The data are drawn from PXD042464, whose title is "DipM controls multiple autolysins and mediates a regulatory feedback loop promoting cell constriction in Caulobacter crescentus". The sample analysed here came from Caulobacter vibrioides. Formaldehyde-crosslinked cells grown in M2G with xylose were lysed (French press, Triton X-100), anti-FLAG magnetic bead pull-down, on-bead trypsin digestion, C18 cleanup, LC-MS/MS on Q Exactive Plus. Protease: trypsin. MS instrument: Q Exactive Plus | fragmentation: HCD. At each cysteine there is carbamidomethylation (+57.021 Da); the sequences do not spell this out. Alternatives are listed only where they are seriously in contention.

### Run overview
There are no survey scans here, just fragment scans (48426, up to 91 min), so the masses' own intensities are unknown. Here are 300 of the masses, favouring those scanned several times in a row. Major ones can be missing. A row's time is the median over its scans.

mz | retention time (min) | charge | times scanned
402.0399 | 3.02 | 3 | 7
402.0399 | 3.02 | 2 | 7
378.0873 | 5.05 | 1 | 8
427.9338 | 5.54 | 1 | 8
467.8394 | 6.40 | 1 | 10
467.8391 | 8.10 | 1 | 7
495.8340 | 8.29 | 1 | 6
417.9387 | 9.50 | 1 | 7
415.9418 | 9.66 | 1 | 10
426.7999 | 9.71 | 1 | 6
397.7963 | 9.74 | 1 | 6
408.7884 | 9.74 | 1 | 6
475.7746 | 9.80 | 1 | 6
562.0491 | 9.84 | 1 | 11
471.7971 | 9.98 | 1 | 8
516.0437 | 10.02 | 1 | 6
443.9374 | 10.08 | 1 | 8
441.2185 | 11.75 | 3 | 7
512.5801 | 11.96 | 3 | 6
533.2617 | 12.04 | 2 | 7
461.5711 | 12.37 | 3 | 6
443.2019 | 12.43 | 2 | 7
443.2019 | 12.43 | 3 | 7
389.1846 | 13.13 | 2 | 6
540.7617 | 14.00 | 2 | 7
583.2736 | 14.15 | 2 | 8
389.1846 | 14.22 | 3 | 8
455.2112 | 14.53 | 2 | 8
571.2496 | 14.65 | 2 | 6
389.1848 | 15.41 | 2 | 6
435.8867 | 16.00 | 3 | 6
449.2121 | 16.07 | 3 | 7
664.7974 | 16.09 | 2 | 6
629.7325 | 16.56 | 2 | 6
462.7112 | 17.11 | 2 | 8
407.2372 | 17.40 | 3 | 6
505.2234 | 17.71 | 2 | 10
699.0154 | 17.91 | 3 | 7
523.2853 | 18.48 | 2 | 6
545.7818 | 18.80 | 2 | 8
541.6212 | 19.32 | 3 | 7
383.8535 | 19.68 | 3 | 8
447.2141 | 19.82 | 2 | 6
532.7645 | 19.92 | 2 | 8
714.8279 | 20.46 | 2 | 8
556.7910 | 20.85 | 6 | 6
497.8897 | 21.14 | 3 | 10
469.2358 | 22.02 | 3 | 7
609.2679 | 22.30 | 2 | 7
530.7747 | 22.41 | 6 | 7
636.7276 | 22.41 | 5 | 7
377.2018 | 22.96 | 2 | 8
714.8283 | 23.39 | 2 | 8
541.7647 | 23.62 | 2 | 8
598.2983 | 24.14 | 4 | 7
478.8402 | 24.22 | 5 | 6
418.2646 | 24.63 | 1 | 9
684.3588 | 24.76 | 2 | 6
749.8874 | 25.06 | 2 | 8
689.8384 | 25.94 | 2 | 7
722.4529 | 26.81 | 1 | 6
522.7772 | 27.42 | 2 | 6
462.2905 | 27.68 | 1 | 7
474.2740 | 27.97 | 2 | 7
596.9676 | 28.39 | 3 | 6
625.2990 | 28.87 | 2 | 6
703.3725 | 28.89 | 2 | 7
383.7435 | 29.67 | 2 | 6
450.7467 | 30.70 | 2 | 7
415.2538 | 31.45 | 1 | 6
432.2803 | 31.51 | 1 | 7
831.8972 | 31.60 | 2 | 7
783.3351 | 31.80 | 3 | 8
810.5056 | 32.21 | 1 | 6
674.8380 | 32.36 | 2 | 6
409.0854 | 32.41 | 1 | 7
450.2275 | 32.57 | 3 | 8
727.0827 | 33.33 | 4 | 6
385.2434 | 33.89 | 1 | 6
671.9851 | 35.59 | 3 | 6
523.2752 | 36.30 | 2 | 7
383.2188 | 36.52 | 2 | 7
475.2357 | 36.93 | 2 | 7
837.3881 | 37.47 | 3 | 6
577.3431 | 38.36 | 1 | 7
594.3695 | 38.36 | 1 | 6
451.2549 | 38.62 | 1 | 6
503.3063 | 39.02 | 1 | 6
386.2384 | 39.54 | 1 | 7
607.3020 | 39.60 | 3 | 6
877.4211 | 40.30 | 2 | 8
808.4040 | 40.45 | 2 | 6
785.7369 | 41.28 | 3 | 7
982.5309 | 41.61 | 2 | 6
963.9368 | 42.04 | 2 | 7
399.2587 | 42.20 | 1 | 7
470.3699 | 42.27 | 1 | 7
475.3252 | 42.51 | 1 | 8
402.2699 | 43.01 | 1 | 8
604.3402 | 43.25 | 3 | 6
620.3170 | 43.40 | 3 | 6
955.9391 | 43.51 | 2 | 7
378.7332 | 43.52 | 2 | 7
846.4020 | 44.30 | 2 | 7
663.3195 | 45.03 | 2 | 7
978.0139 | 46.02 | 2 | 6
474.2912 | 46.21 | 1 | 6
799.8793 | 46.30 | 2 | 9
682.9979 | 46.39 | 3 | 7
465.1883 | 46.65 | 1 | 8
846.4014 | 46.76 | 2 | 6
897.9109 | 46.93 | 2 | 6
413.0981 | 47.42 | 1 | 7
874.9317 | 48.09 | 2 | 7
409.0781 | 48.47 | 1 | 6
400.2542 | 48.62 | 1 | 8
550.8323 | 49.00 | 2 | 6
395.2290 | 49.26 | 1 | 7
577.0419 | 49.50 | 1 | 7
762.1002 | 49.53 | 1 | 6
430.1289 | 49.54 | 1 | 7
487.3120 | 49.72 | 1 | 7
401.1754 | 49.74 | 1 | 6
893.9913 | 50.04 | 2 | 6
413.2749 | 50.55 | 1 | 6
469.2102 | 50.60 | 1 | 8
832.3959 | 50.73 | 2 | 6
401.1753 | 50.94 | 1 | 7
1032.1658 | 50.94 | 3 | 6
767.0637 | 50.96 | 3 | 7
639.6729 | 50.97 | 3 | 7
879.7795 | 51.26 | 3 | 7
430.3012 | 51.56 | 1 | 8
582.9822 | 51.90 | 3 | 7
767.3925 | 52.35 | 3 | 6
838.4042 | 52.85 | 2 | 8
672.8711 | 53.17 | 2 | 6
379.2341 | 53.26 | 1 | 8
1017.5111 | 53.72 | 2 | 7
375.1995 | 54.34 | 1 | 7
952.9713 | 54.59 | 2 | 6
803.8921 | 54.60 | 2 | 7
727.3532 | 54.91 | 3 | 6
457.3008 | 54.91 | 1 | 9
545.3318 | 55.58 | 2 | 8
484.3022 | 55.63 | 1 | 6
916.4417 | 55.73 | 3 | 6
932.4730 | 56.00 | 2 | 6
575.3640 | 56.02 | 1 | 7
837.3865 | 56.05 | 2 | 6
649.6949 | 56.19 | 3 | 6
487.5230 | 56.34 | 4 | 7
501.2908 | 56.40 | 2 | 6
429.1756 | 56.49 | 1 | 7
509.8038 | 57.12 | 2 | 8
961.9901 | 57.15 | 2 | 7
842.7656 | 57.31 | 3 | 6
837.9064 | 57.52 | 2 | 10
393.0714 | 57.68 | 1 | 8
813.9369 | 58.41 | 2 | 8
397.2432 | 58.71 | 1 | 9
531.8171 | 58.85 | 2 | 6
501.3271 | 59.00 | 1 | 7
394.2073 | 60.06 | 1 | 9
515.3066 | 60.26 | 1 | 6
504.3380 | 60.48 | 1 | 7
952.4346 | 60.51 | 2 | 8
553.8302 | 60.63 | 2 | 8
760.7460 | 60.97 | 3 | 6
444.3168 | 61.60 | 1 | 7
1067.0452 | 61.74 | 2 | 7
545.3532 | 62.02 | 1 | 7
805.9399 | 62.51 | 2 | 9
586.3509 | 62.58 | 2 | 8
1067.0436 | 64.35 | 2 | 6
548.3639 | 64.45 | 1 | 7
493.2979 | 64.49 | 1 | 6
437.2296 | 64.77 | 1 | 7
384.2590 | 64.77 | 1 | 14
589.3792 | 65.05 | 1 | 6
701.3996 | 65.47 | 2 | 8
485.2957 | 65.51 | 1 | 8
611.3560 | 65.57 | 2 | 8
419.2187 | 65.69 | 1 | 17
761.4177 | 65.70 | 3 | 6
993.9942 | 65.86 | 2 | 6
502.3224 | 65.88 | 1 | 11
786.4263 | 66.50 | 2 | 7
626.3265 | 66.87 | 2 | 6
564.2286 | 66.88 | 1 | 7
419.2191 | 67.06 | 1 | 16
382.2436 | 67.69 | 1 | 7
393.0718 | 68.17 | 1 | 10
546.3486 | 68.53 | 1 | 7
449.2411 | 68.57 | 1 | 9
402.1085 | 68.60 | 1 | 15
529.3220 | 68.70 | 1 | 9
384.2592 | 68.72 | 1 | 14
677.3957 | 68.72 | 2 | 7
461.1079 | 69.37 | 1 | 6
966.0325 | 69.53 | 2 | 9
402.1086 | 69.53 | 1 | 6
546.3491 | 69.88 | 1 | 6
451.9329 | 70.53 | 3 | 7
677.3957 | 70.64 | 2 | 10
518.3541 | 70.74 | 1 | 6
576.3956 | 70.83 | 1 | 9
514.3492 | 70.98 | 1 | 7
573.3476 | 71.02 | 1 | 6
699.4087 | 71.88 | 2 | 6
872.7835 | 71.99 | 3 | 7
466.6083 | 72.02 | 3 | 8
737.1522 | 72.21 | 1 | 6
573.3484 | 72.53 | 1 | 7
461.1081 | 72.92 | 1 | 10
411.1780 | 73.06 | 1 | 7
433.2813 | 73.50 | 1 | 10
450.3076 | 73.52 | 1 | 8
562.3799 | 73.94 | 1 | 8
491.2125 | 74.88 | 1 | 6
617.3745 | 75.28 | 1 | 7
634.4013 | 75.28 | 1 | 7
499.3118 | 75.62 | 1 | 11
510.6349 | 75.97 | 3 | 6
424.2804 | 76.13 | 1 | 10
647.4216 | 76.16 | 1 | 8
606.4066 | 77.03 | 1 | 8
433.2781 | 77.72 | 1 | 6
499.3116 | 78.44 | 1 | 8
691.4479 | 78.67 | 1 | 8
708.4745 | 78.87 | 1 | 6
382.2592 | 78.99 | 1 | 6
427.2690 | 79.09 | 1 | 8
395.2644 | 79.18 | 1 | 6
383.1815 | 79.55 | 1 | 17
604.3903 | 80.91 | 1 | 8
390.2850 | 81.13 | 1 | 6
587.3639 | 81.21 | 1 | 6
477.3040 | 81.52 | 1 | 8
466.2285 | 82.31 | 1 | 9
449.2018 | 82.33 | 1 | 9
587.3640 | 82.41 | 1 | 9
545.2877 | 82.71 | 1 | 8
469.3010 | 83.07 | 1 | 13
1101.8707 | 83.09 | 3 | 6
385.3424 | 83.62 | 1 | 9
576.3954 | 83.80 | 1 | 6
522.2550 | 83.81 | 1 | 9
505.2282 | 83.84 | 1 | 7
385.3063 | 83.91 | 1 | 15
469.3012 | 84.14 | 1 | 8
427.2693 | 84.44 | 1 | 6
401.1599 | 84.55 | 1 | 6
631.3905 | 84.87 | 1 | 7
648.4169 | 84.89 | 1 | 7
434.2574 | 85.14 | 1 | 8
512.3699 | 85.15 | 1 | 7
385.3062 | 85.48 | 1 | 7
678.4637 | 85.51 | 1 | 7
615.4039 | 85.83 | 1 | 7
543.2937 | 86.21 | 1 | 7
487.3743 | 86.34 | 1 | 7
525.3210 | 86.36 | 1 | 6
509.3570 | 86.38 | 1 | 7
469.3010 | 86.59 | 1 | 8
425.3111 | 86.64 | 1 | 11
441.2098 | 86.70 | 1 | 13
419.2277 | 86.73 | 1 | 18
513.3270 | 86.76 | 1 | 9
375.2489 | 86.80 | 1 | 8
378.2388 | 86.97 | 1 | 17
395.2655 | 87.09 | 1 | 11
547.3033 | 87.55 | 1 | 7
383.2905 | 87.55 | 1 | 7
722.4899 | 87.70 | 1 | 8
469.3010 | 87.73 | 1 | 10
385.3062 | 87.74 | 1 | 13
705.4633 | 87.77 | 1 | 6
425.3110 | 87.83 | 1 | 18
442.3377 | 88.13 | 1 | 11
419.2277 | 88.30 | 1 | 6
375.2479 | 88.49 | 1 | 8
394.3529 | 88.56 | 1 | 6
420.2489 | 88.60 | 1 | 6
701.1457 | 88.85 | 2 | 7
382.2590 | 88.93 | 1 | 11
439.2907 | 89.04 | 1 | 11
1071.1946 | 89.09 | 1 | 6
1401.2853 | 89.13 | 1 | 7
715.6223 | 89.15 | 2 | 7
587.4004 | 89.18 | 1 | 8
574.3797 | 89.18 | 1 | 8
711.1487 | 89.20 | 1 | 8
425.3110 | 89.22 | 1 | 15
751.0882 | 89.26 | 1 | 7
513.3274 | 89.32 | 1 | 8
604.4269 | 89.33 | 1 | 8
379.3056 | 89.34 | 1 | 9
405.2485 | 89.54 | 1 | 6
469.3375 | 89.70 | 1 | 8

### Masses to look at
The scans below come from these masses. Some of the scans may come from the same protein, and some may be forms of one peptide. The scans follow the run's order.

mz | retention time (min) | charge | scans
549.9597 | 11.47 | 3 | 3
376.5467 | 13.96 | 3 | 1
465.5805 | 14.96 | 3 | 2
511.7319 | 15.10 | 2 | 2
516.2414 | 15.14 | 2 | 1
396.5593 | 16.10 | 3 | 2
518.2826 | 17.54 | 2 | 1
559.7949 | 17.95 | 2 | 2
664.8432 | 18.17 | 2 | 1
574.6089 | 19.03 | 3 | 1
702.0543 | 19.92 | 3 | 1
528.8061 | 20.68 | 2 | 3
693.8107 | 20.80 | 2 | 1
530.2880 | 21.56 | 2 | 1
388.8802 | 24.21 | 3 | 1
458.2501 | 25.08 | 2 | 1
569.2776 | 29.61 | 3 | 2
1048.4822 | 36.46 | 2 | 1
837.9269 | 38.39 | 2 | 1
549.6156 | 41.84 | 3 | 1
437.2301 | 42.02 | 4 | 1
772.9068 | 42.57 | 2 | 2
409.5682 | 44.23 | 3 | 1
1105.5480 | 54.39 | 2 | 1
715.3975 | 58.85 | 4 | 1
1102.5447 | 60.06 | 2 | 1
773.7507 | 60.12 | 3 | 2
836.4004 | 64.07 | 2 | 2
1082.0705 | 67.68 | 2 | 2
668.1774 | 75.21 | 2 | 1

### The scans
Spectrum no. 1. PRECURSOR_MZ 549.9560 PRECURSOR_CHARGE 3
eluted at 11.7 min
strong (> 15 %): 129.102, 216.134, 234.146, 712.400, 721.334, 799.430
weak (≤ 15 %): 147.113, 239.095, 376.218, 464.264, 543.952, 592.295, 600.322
Annotated peaks: y_1 = 147.113, y_2 = 234.146, y_4 = 376.218, y_6 = 592.295, y_7 = 721.334, b_6 = 712.400, b_7 = 799.430, b_8++ = 464.264, y_1-H2O = 129.102, y_2-H2O = 216.134, precursor-H2O+++ = 543.952
Candidate: IEREALSKETDAASK
Est. probability: 0.99

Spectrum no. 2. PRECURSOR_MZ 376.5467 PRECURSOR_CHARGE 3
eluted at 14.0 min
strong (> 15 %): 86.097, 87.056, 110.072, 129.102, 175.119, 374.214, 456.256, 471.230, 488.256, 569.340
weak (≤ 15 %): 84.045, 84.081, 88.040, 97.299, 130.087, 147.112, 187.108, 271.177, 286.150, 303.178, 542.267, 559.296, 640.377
Annotated peaks: y_1 = 175.119, y_2 = 303.178, y_3 = 374.214, y_4 = 488.256, y_5 = 559.296, b_4 = 456.256, b_5 = 569.340, b_6 = 640.377, y_2-NH3 = 286.150, y_4-NH3 = 471.230, y_5-NH3 = 542.267, Imm-Q-NH3 = 84.045, Imm-L/I = 86.097, Imm-N = 87.056, Imm-D = 88.040
Candidate: LRADLANAQR
Est. probability: 0.99

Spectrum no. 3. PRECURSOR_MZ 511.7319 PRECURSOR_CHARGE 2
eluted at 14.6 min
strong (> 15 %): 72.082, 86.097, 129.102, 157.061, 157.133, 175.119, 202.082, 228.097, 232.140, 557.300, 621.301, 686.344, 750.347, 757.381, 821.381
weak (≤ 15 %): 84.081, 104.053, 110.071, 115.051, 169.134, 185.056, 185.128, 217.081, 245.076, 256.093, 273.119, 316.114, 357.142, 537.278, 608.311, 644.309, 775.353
Annotated peaks: y_1 = 175.119, y_2 = 232.140, y_5 = 621.301, y_6 = 750.347, y_7 = 821.381, b_2 = 202.082, b_3 = 273.119, y_5-CH4SO = 557.300, y_6-CH4SO = 686.344, y_7-CH4SO = 757.381, b_2-NH3 = 185.056, b_3-NH3 = 256.093, Imm-L/I = 86.097, Imm-M = 104.053
Candidate: SNAEEM(+15.99)LGR
Est. probability: 0.99

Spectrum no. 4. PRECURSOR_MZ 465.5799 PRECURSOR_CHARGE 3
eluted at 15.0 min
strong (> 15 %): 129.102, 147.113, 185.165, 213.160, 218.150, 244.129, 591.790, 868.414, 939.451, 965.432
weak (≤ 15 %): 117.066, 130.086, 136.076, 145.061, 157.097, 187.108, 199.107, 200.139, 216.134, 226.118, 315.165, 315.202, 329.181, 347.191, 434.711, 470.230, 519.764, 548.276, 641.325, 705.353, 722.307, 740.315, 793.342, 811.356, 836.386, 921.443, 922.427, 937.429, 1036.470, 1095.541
Annotated peaks: y_1 = 147.113, y_2 = 218.150, y_3 = 347.191, y_6 = 705.353, y_7 = 868.414, y_7++ = 434.711, y_8 = 939.451, y_8++ = 470.230, y_9++ = 519.764, y_10 = 1095.541, y_10++ = 548.276, y_11++ = 591.790, y_12++ = 641.325, b_2 = 213.160, y_1-H2O = 129.102, y_1-NH3 = 130.086, y_2-H2O = 200.139, y_3-H2O = 329.181, y_8-H2O = 921.443, y_8-NH3 = 922.427, a_2 = 185.165, int. SG-CO = 117.066, int. SG = 145.061, int. GV = 157.097, int. VS = 187.108, int. VSG-H2O = 226.118, int. VSG = 244.129, int. SGVA = 315.165, Imm-Y = 136.076
Candidate: IVSGVAYSRDEAK
Est. probability: 0.99

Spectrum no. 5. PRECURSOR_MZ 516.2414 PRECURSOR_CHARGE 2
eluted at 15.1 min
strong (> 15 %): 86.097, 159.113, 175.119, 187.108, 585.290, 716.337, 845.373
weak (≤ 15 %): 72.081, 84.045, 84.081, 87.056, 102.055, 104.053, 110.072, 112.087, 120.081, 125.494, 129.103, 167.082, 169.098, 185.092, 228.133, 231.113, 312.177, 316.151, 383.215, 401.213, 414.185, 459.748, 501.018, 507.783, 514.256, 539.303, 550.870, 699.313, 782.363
Annotated peaks: y_1 = 175.119, y_2 = 312.177, y_3 = 383.215, y_4 = 514.256, y_5 = 585.290, y_6 = 716.337, y_7 = 845.373, b_2 = 187.108, b_3 = 316.151, y_6-NH3 = 699.313, y_7-H2O++ = 414.185, b_2-H2O = 169.098, a_2 = 159.113, Imm-V = 72.081, Imm-E-H2O = 84.045, Imm-E = 102.055, Imm-M = 104.053, Imm-H = 110.072, Imm-R-NH3 = 112.087
Candidate: SVEMAMAHR
Est. probability: 0.99

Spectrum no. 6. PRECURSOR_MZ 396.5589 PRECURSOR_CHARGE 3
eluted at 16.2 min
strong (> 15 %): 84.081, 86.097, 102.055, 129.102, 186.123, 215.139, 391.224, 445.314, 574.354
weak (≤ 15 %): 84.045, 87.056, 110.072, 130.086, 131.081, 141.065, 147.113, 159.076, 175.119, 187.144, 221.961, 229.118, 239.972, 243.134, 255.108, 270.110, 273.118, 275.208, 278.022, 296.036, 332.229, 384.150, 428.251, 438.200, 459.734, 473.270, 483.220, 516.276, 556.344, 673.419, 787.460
Annotated peaks: y_1 = 147.113, y_2 = 275.208, y_3 = 332.229, y_4 = 445.314, y_5 = 574.354, y_6 = 673.419, y_7 = 787.460, y_9++ = 473.270, b_2 = 243.134, y_1-H2O = 129.102, y_1-NH3 = 130.086, y_5-H2O = 556.344, a_2 = 215.139, int. GT-CO = 131.081, int. GT-H2O = 141.065, int. GT = 159.076, int. GK = 186.123, int. VE = 229.118, int. GTN-H2O = 255.108, int. GTN = 273.118, int. ELGK = 428.251, Imm-E-H2O = 84.045, Imm-K-NH3 = 84.081, Imm-L/I = 86.097, Imm-N = 87.056, Imm-E = 102.055
Candidate: LEGTNVELGKK
Est. probability: 0.99

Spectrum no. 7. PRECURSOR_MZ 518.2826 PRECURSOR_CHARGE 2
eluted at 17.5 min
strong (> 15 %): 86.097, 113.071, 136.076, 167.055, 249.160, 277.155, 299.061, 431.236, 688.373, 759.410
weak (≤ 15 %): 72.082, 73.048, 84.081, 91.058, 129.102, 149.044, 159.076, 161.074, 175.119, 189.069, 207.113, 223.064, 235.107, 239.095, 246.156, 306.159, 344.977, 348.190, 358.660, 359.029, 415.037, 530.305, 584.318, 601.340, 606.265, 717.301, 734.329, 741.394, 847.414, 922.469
Annotated peaks: y_1 = 175.119, y_2 = 246.156, y_4 = 431.236, y_5 = 530.305, y_6 = 601.340, y_7 = 688.373, y_8 = 759.410, y_9 = 922.469, b_2 = 277.155, b_3 = 348.190, y_6-NH3 = 584.318, y_8-H2O = 741.394, a_2 = 249.160, int. AS = 159.076, int. YA-CO = 207.113, int. YA = 235.107, Imm-V = 72.082, Imm-L/I = 86.097, Imm-Y = 136.076
Candidate: LYASAVGQAR
Est. probability: 0.99

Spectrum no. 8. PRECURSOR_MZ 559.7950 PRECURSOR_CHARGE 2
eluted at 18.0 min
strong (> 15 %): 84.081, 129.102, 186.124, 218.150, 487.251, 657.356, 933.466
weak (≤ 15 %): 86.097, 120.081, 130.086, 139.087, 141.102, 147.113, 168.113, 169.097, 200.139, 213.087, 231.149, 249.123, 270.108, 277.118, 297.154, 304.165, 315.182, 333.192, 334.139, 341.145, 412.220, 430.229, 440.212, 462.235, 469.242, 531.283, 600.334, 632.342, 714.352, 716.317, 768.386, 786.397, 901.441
Annotated peaks: y_1 = 147.113, y_2 = 218.150, y_4 = 430.229, y_5 = 487.251, y_6 = 600.334, y_7 = 657.356, y_8 = 786.397, y_9 = 933.466, y_10++ = 531.283, b_2 = 186.124, b_3 = 333.192, b_4 = 462.235, b_6 = 632.342, b_9 = 901.441, y_1-H2O = 129.102, y_1-NH3 = 130.086, y_2-H2O = 200.139, y_4-H2O = 412.220, y_5-H2O = 469.242, y_8-H2O = 768.386, b_2-H2O = 168.113, b_2-NH3 = 169.097, b_3-H2O = 315.182, int. PD = 213.087, int. FE-CO = 249.123, int. GPD = 270.108, int. FE = 277.118, int. FEG = 334.139, int. GPDA = 341.145, Imm-K-NH3 = 84.081, Imm-L/I = 86.097, Imm-F = 120.081
Candidate: GKFEGLGPDAK
Est. probability: 0.99

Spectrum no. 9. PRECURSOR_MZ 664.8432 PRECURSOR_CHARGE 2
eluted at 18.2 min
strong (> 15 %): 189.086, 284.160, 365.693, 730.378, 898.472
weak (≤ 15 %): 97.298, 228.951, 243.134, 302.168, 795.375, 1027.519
Annotated peaks: y_7 = 730.378, y_7++ = 365.693, y_9 = 898.472, y_10 = 1027.519, b_2 = 189.086, b_3 = 302.168, b_3-H2O = 284.160, int. IE = 243.134
Candidate: STIEPAPSSVGQR
Est. probability: 0.90

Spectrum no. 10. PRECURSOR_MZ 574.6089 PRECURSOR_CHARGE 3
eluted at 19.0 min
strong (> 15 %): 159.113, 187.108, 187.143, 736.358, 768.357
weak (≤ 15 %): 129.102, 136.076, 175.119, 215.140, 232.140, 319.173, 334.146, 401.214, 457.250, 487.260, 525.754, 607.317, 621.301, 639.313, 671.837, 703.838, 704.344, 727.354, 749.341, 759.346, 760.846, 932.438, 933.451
Against scan 3, the neutral mass is about 699.36 Da heavier. The peaks in common include scan 3's y_1, y_2 and y_5.
Annotated peaks: y_1 = 175.119, y_2 = 232.140, y_5 = 621.301, y_11++ = 639.313, y_12++ = 703.838, y_13++ = 768.357, b_2 = 187.108, y_11-CH4SO++ = 607.317, y_12-CH4SO++ = 671.837, y_13-CH4SO++ = 736.358, y_13-H2O++ = 759.346, a_2 = 159.113, int. VRSN = 457.250, y_12++ iso1 = 704.344
Candidate: SVEEVRSNAEEM(+15.99)LGR
Est. probability: 0.90

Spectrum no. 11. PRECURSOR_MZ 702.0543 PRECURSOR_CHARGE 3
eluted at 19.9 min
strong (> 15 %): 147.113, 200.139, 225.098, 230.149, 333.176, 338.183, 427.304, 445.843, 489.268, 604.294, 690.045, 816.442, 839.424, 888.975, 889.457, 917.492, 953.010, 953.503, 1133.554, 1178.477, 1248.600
Annotated peaks: nothing assigned
Candidate: not identified

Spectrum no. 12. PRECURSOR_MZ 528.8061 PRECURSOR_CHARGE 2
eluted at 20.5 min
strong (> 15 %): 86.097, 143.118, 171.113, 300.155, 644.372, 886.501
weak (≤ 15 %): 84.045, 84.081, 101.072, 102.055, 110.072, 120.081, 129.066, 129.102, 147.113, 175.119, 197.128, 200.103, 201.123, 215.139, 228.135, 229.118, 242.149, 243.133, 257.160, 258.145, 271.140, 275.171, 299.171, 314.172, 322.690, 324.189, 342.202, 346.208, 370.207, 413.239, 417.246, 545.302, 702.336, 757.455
Annotated peaks: y_1 = 147.113, y_2 = 275.171, y_3 = 346.208, y_4 = 417.246, y_5 = 545.302, y_6 = 644.372, y_6++ = 322.690, y_7 = 757.455, y_8 = 886.501, b_2 = 171.113, b_3 = 300.155, b_4 = 413.239, y_1-H2O = 129.102, y_2-H2O = 257.160, y_2-NH3 = 258.145, y_6-NH3++ = 314.172, a_2 = 143.118, int. QA = 200.103, int. VE-CO = 201.123, int. EI-CO = 215.139, int. VQ = 228.135, int. VE = 229.118, int. EI = 243.133, int. QAA = 271.140, int. VQA = 299.171, int. VEI-H2O = 324.189, int. VEI = 342.202, int. VQAA = 370.207, Imm-E-H2O = 84.045, Imm-K-NH3 = 84.081, Imm-L/I = 86.097, Imm-Q = 101.072, Imm-E = 102.055
Candidate: AVEIVQAAQK
Est. probability: 0.99

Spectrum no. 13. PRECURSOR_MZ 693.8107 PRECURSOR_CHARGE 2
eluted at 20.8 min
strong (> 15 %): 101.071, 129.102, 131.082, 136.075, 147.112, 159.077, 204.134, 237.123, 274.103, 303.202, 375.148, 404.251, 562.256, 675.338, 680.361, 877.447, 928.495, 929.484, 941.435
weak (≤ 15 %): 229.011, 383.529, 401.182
Annotated peaks: y_1 = 147.112, y_2 = 204.134, y_3 = 303.202, y_4 = 404.251, y_6 = 680.361, y_8 = 941.435, b_2 = 159.077, b_3 = 274.103, b_4 = 375.148, y_1-H2O = 129.102, a_2 = 131.082
Candidate: SADTANM(+15.99)EFTVGK
Est. probability: 0.99

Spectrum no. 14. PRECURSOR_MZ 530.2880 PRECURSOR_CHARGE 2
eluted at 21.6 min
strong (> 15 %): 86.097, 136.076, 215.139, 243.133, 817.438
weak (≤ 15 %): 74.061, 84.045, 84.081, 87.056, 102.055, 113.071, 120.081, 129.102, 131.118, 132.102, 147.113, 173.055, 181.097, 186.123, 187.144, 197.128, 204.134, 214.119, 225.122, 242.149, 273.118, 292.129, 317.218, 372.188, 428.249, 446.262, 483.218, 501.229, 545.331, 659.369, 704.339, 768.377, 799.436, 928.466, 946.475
Relative to scan 6, the neutral mass is about 128.09 Da lighter. Recurring here: scan 6's b_2 and y_1. Shifted by that mass: scan 6's y_3 to 204.134 (y_2 here), y_4 to 317.218 (y_3 here), y_5 to 446.262 (y_4 here), y_6 to 545.331 (y_5 here), y_7 to 659.369 (y_6 here).
Annotated peaks: y_1 = 147.113, y_2 = 204.134, y_3 = 317.218, y_4 = 446.262, y_5 = 545.331, y_6 = 659.369, y_8 = 817.438, y_9 = 946.475, b_2 = 243.133, y_1-H2O = 129.102, y_2-H2O = 186.123, y_4-H2O = 428.249, y_8-H2O = 799.436, y_9-H2O = 928.466, b_2-H2O = 225.122, a_2 = 215.139, int. NV = 214.119, int. GTN = 273.118, int. GTNV = 372.188, Imm-T = 74.061, Imm-E-H2O = 84.045, Imm-K-NH3 = 84.081, Imm-L/I = 86.097, Imm-N = 87.056, Imm-E = 102.055
Candidate: LEGTNVELGK
Est. probability: 0.99

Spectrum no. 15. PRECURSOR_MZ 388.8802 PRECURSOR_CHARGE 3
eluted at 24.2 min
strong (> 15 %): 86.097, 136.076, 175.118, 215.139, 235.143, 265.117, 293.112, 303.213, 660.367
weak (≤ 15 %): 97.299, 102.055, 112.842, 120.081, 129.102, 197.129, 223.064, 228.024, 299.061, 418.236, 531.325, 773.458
Annotated peaks: y_1 = 175.118, y_2 = 303.213, y_3 = 418.236, y_4 = 531.325, y_5 = 660.367, a_2 = 235.143, int. YE-CO = 265.117, int. YE = 293.112, Imm-L/I = 86.097, Imm-E = 102.055, Imm-Y = 136.076
Candidate: VYEIEIDKR
Est. probability: 0.99

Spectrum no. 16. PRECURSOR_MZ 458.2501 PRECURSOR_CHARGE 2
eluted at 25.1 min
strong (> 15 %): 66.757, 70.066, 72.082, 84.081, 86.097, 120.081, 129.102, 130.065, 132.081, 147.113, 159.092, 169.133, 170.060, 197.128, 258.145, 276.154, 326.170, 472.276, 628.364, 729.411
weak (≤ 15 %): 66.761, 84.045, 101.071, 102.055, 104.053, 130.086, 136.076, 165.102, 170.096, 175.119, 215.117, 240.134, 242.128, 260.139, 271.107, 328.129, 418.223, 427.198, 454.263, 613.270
Annotated peaks: y_1 = 147.113, y_2 = 276.154, y_4 = 472.276, y_6 = 628.364, y_7 = 729.411, y_1-H2O = 129.102, y_1-NH3 = 130.086, y_2-H2O = 258.145, y_4-H2O = 454.263, a_2 = 260.139, int. VP-CO = 169.133, int. VP = 197.128, int. PVE = 326.170, Imm-P = 70.066, Imm-V = 72.082, Imm-E-H2O = 84.045, Imm-K-NH3 = 84.081, Imm-E = 102.055, Imm-W = 159.092
Candidate: WTGVPVEK
Est. probability: 0.99

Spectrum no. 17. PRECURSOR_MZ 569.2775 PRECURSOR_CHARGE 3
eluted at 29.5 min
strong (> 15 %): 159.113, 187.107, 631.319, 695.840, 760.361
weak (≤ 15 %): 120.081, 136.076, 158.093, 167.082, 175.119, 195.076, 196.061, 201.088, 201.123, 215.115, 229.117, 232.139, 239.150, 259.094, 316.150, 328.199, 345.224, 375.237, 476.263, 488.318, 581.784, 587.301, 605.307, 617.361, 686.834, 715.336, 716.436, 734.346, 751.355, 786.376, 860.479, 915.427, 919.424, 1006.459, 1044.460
Compared with scan 10, the neutral mass is about 15.99 Da lighter. The peaks in common include scan 10's b_2, y_1 and y_2. Shifted by that mass, divided by the ion's charge: that scan's y_5 to 605.307, y_11++ to 631.319, y_12++ to 695.840, y_13++ to 760.361.
Annotated peaks: y_1 = 175.119, y_2 = 232.139, y_3 = 345.224, y_4 = 476.263, y_5 = 605.307, y_6 = 734.346, y_8 = 919.424, y_9 = 1006.459, y_10++ = 581.784, y_11++ = 631.319, y_12++ = 695.840, y_13++ = 760.361, b_2 = 187.107, b_3 = 316.150, y_1-NH3 = 158.093, y_2-NH3 = 215.115, y_3-NH3 = 328.199, y_5-H2O = 587.301, y_12-H2O++ = 686.834, y_13-H2O++ = 751.355, a_2 = 159.113, int. AE = 201.088, int. VE-CO = 201.123, int. VE = 229.117, int. EE = 259.094
Candidate: SVEEVRSNAEEMLGR
Est. probability: 0.99

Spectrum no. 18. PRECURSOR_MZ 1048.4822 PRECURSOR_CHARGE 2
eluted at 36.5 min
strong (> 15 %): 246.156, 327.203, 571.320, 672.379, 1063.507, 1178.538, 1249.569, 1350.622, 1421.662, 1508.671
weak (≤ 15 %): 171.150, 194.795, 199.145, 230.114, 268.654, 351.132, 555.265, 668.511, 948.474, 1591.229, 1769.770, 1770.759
Annotated peaks: y_2 = 246.156, y_5 = 571.320, y_8 = 948.474, y_9 = 1063.507, y_10 = 1178.538, y_11 = 1249.569, y_12 = 1350.622, y_13 = 1421.662, y_14 = 1508.671, y_16 = 1769.770, b_2 = 199.145, b_3 = 327.203, a_2 = 171.150, int. QT = 230.114, y_16 iso1 = 1770.759
Candidate: VVQTCSATADDFETPIDAR
Est. probability: 0.99

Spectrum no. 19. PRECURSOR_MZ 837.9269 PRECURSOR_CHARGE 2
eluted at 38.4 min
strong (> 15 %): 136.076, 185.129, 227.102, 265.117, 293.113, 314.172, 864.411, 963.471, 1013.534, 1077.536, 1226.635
Annotated peaks: y_7 = 864.411, y_9 = 1077.536, b_2 = 185.129, b_3 = 314.172, y_9-CH4SO = 1013.534
Candidate: LAEANVNVDM(+15.99)IVQSR
Est. probability: 0.90

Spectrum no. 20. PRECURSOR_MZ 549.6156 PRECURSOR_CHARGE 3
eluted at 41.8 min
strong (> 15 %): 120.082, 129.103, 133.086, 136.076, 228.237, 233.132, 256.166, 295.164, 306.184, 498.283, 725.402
Annotated peaks: y_4 = 498.283, y_5++ = 306.184, y_7 = 725.402, a_2 = 233.132, Imm-F = 120.082
Candidate: M(+15.99)IGVFDSGVGGLSVHR
Est. probability: 0.60

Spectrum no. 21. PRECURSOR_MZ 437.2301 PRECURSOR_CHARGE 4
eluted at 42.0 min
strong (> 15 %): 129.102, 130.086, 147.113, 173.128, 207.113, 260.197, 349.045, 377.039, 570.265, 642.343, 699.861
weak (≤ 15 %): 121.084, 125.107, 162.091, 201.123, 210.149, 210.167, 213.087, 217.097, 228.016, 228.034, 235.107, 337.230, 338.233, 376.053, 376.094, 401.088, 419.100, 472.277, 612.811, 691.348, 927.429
Annotated peaks: y_1 = 147.113, y_2 = 260.197, y_4 = 472.277, y_11++ = 642.343, y_12++ = 699.861, b_2 = 201.123, y_1-H2O = 129.102, y_1-NH3 = 130.086, y_12-NH3++ = 691.348, a_2 = 173.128
Candidate: LSFDGNSLFRHPDIK
Est. probability: 0.90

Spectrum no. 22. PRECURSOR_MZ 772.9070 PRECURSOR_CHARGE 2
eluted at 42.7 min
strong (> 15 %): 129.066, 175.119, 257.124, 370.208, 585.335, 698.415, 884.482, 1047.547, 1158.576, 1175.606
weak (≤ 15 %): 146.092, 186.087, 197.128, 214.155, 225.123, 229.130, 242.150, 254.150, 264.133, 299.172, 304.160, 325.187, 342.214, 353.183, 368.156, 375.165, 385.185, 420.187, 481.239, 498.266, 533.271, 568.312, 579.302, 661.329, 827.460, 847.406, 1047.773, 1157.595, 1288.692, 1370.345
Annotated peaks: y_1 = 175.119, y_2 = 304.160, y_5 = 585.335, y_6 = 698.415, y_7 = 827.460, y_8 = 884.482, y_9 = 1047.547, y_10 = 1175.606, y_11 = 1288.692, b_2 = 129.066, b_3 = 257.124, b_4 = 370.208, b_5 = 498.266, b_6 = 661.329, y_5-NH3 = 568.312, y_10-H2O = 1157.595, y_10-NH3 = 1158.576, y_10-H2O++ = 579.302, b_4-NH3 = 353.183, b_5-NH3 = 481.239, a_3 = 229.130, a_4 = 342.214, int. GQ = 186.087, int. QI-CO = 214.155, int. QI = 242.150, int. GQI = 299.172, int. QIQY = 533.271
Candidate: AGQIQYGEIPALER
Est. probability: 0.99

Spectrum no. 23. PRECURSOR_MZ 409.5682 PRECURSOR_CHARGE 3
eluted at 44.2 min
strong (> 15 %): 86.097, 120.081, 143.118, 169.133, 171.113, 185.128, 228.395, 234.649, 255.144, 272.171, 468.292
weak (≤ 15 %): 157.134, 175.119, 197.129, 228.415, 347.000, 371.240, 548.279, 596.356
Annotated peaks: y_1 = 175.119, y_2 = 272.171, y_3 = 371.240, y_4 = 468.292, y_4++ = 234.649, y_6 = 596.356, b_2 = 171.113, y_2-NH3 = 255.144, a_2 = 143.118, int. LA-CO = 157.134, int. PV-CO = 169.133, int. LA = 185.128, int. PV = 197.129, Imm-L/I = 86.097, Imm-F = 120.081
Candidate: AVLAEFGAPVPR
Est. probability: 0.99

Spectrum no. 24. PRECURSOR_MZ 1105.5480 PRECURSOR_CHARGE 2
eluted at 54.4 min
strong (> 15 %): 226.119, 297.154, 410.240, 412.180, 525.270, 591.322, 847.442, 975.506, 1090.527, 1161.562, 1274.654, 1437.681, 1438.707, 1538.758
Annotated peaks: y_5 = 591.322, y_8 = 847.442, y_9 = 975.506, y_10 = 1090.527, y_11 = 1161.562, y_12 = 1274.654, y_14 = 1538.758, b_4 = 410.240, b_5 = 525.270, int. PQ = 226.119, int. PQA = 297.154, int. PQAD = 412.180
Candidate: LPQADFTYLADQANAPYGVR
Est. probability: 0.90

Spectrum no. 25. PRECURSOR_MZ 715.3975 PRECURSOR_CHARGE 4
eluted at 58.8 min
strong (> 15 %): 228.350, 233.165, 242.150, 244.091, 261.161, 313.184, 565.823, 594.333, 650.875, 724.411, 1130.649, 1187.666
Annotated peaks: y_11 = 1130.649, y_11++ = 565.823, y_12 = 1187.666, y_12++ = 594.333, y_13++ = 650.875, y_14++ = 724.411, b_3 = 242.150, int. FL-CO = 233.165, int. QD = 244.091, int. FL = 261.161
Candidate: AGLQDPSKPIGSFLFLGPTGVGKTELTK
Est. probability: 0.60

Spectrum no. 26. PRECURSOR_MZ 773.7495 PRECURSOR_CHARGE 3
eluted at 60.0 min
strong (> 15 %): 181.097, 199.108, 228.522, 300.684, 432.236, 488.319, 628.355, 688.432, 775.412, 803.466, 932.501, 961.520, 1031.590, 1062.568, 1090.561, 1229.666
Annotated peaks: y_4 = 488.319, y_6 = 688.432, y_7 = 803.466, y_8 = 932.501, y_11 = 1229.666, b_3 = 432.236, b_5 = 628.355, b_6 = 775.412, b_8 = 961.520, b_9 = 1090.561, a_9 = 1062.568, int. PT-H2O = 181.097, int. PT = 199.108
Candidate: RFQPVFVSEPTVEDTVSILR
Est. probability: 0.99

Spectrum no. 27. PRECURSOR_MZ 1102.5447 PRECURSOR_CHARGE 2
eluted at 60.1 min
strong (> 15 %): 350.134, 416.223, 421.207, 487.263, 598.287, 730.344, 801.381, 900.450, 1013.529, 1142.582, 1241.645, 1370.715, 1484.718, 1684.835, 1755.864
Annotated peaks: y_4 = 416.223, y_5 = 487.263, y_7 = 730.344, y_8 = 801.381, y_9 = 900.450, y_10 = 1013.529, y_11 = 1142.582, y_12 = 1241.645, y_13 = 1370.715, y_14 = 1484.718, y_16 = 1684.835, y_17 = 1755.864, b_3 = 350.134, y_6-H2O = 598.287
Candidate: SFDVASLNEVELVANEAPGSR
Est. probability: 0.99

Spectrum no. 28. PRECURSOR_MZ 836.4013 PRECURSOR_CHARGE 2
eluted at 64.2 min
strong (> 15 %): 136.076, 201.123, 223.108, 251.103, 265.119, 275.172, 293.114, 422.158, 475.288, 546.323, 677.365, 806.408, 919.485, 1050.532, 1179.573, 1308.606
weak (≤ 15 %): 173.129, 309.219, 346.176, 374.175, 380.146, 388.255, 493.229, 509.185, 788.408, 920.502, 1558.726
Annotated peaks: y_3 = 275.172, y_4 = 388.255, y_5 = 475.288, y_6 = 546.323, y_7 = 677.365, y_8 = 806.408, y_9 = 919.485, y_10 = 1050.532, y_11 = 1179.573, y_12 = 1308.606, y_14 = 1558.726, b_2 = 201.123, b_4 = 493.229, b_3-H2O = 346.176, a_2 = 173.129, int. SY-CO = 223.108, int. SY = 251.103, int. YE-CO = 265.119, int. YE = 293.114, int. EML = 374.175, int. SYE = 380.146, int. YEE = 422.158, int. SYEE = 509.185, Imm-Y = 136.076
Candidate: ISYEEMLEMASLGAK
Est. probability: 0.99

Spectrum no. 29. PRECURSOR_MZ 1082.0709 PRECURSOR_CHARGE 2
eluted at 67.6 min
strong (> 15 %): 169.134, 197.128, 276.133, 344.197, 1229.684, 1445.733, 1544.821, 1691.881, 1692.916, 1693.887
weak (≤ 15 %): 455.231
Annotated peaks: y_11 = 1229.684, y_13 = 1445.733, y_14 = 1544.821, y_15 = 1691.881, b_2 = 276.133, b_4-NH3 = 455.231, int. PV-CO = 169.134, int. PV = 197.128, int. PVF = 344.197
Candidate: FQPVFVSEPTVEDTVSILR
Est. probability: 0.90

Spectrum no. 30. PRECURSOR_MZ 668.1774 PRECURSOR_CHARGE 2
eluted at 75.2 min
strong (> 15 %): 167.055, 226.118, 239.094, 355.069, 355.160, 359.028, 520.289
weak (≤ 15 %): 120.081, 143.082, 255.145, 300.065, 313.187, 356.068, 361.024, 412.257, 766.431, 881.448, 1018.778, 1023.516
Annotated peaks: nothing assigned
Candidate: not identified

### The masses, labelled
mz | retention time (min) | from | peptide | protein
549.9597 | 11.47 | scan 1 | IEREALSKETDAASK | clpB
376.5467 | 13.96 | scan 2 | LRADLANAQR | clpB
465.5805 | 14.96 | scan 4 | IVSGVAYSRDEAK | Aspartokinase (A0A0H3C6R1)
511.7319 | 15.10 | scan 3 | SNAEEM(+15.99)LGR | sucC
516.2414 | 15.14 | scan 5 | SVEMAMAHR | Aspartokinase (A0A0H3C6R1)
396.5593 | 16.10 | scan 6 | LEGTNVELGKK | sucC
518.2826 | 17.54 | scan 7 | LYASAVGQAR | Ubiquinol-cytochrome C reductase chaperone (A0A0H3C9C4)
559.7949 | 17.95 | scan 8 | GKFEGLGPDAK | sucC
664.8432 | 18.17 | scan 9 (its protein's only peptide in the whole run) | STIEPAPSSVGQR | TetR-family transcriptional regulator (A0A0H3C8D2) (rests on one peptide)
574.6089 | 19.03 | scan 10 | SVEEVRSNAEEM(+15.99)LGR | sucC
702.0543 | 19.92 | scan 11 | unassigned | -
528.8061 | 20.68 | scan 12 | AVEIVQAAQK | Aspartokinase (A0A0H3C6R1)
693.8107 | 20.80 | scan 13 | SADTANM(+15.99)EFTVGK | Aspartokinase (A0A0H3C6R1)
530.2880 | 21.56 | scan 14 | LEGTNVELGK | sucC
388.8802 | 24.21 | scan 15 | VYEIEIDKR | murI
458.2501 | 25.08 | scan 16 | WTGVPVEK | clpB
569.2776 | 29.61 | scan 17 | SVEEVRSNAEEMLGR | sucC
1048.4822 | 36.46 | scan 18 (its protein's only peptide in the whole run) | VVQTCSATADDFETPIDAR | DNA-binding protein (A0A0H3C6I2) (rests on one peptide)
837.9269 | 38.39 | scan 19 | LAEANVNVDM(+15.99)IVQSR | Aspartokinase (A0A0H3C6R1)
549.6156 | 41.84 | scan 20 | M(+15.99)IGVFDSGVGGLSVHR (uncertain) | murI, if the peptide is right
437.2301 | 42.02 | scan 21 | LSFDGNSLFRHPDIK | sucC
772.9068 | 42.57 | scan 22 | AGQIQYGEIPALER | clpB
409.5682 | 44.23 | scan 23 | AVLAEFGAPVPR | sucC
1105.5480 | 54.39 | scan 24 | LPQADFTYLADQANAPYGVR | murI
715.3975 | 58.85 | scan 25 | AGLQDPSKPIGSFLFLGPTGVGKTELTK (uncertain) | clpB, if the peptide is right
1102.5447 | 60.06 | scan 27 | SFDVASLNEVELVANEAPGSR | ornithine decarboxylase (A0A0H3C6N1)
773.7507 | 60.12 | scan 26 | RFQPVFVSEPTVEDTVSILR | clpB
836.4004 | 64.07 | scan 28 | ISYEEMLEMASLGAK | Aspartokinase (A0A0H3C6R1)
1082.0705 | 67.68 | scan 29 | FQPVFVSEPTVEDTVSILR | clpB
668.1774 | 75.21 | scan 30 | unassigned | -

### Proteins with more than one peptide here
- Scans 1, 2, 16, 22, 26 and 29: 6 peptides of Chaperone protein ClpB (clpB, Q9A9T4). These scans cover residues 332-351, 424-438, 482-491, 498-511 and 541-548 of its 859 residues. Scan 25 may belong here too.
- Scans 3, 6, 8, 10, 14, 17, 21 and 23: 7 peptides of Succinate--CoA ligase [ADP-forming] subunit beta (sucC, B8GYZ1). These scans cover residues 10-21, 57-67, 75-89, 226-240 and 359-369 of its 399 residues.
- Scans 4, 5, 12, 13, 19 and 28: 6 peptides of Aspartokinase (CCNA_00886, A0A0H3C6R1). These scans cover residues 199-213, 219-227, 260-272, 292-306, 309-321 and 327-336 of its 415 residues.
- Scans 15 and 24: 2 peptides of Glutamate racemase (murI, A0A0H3CCL4). These scans cover residues 22-41 and 144-152 of its 282 residues. Scan 20 may belong here too.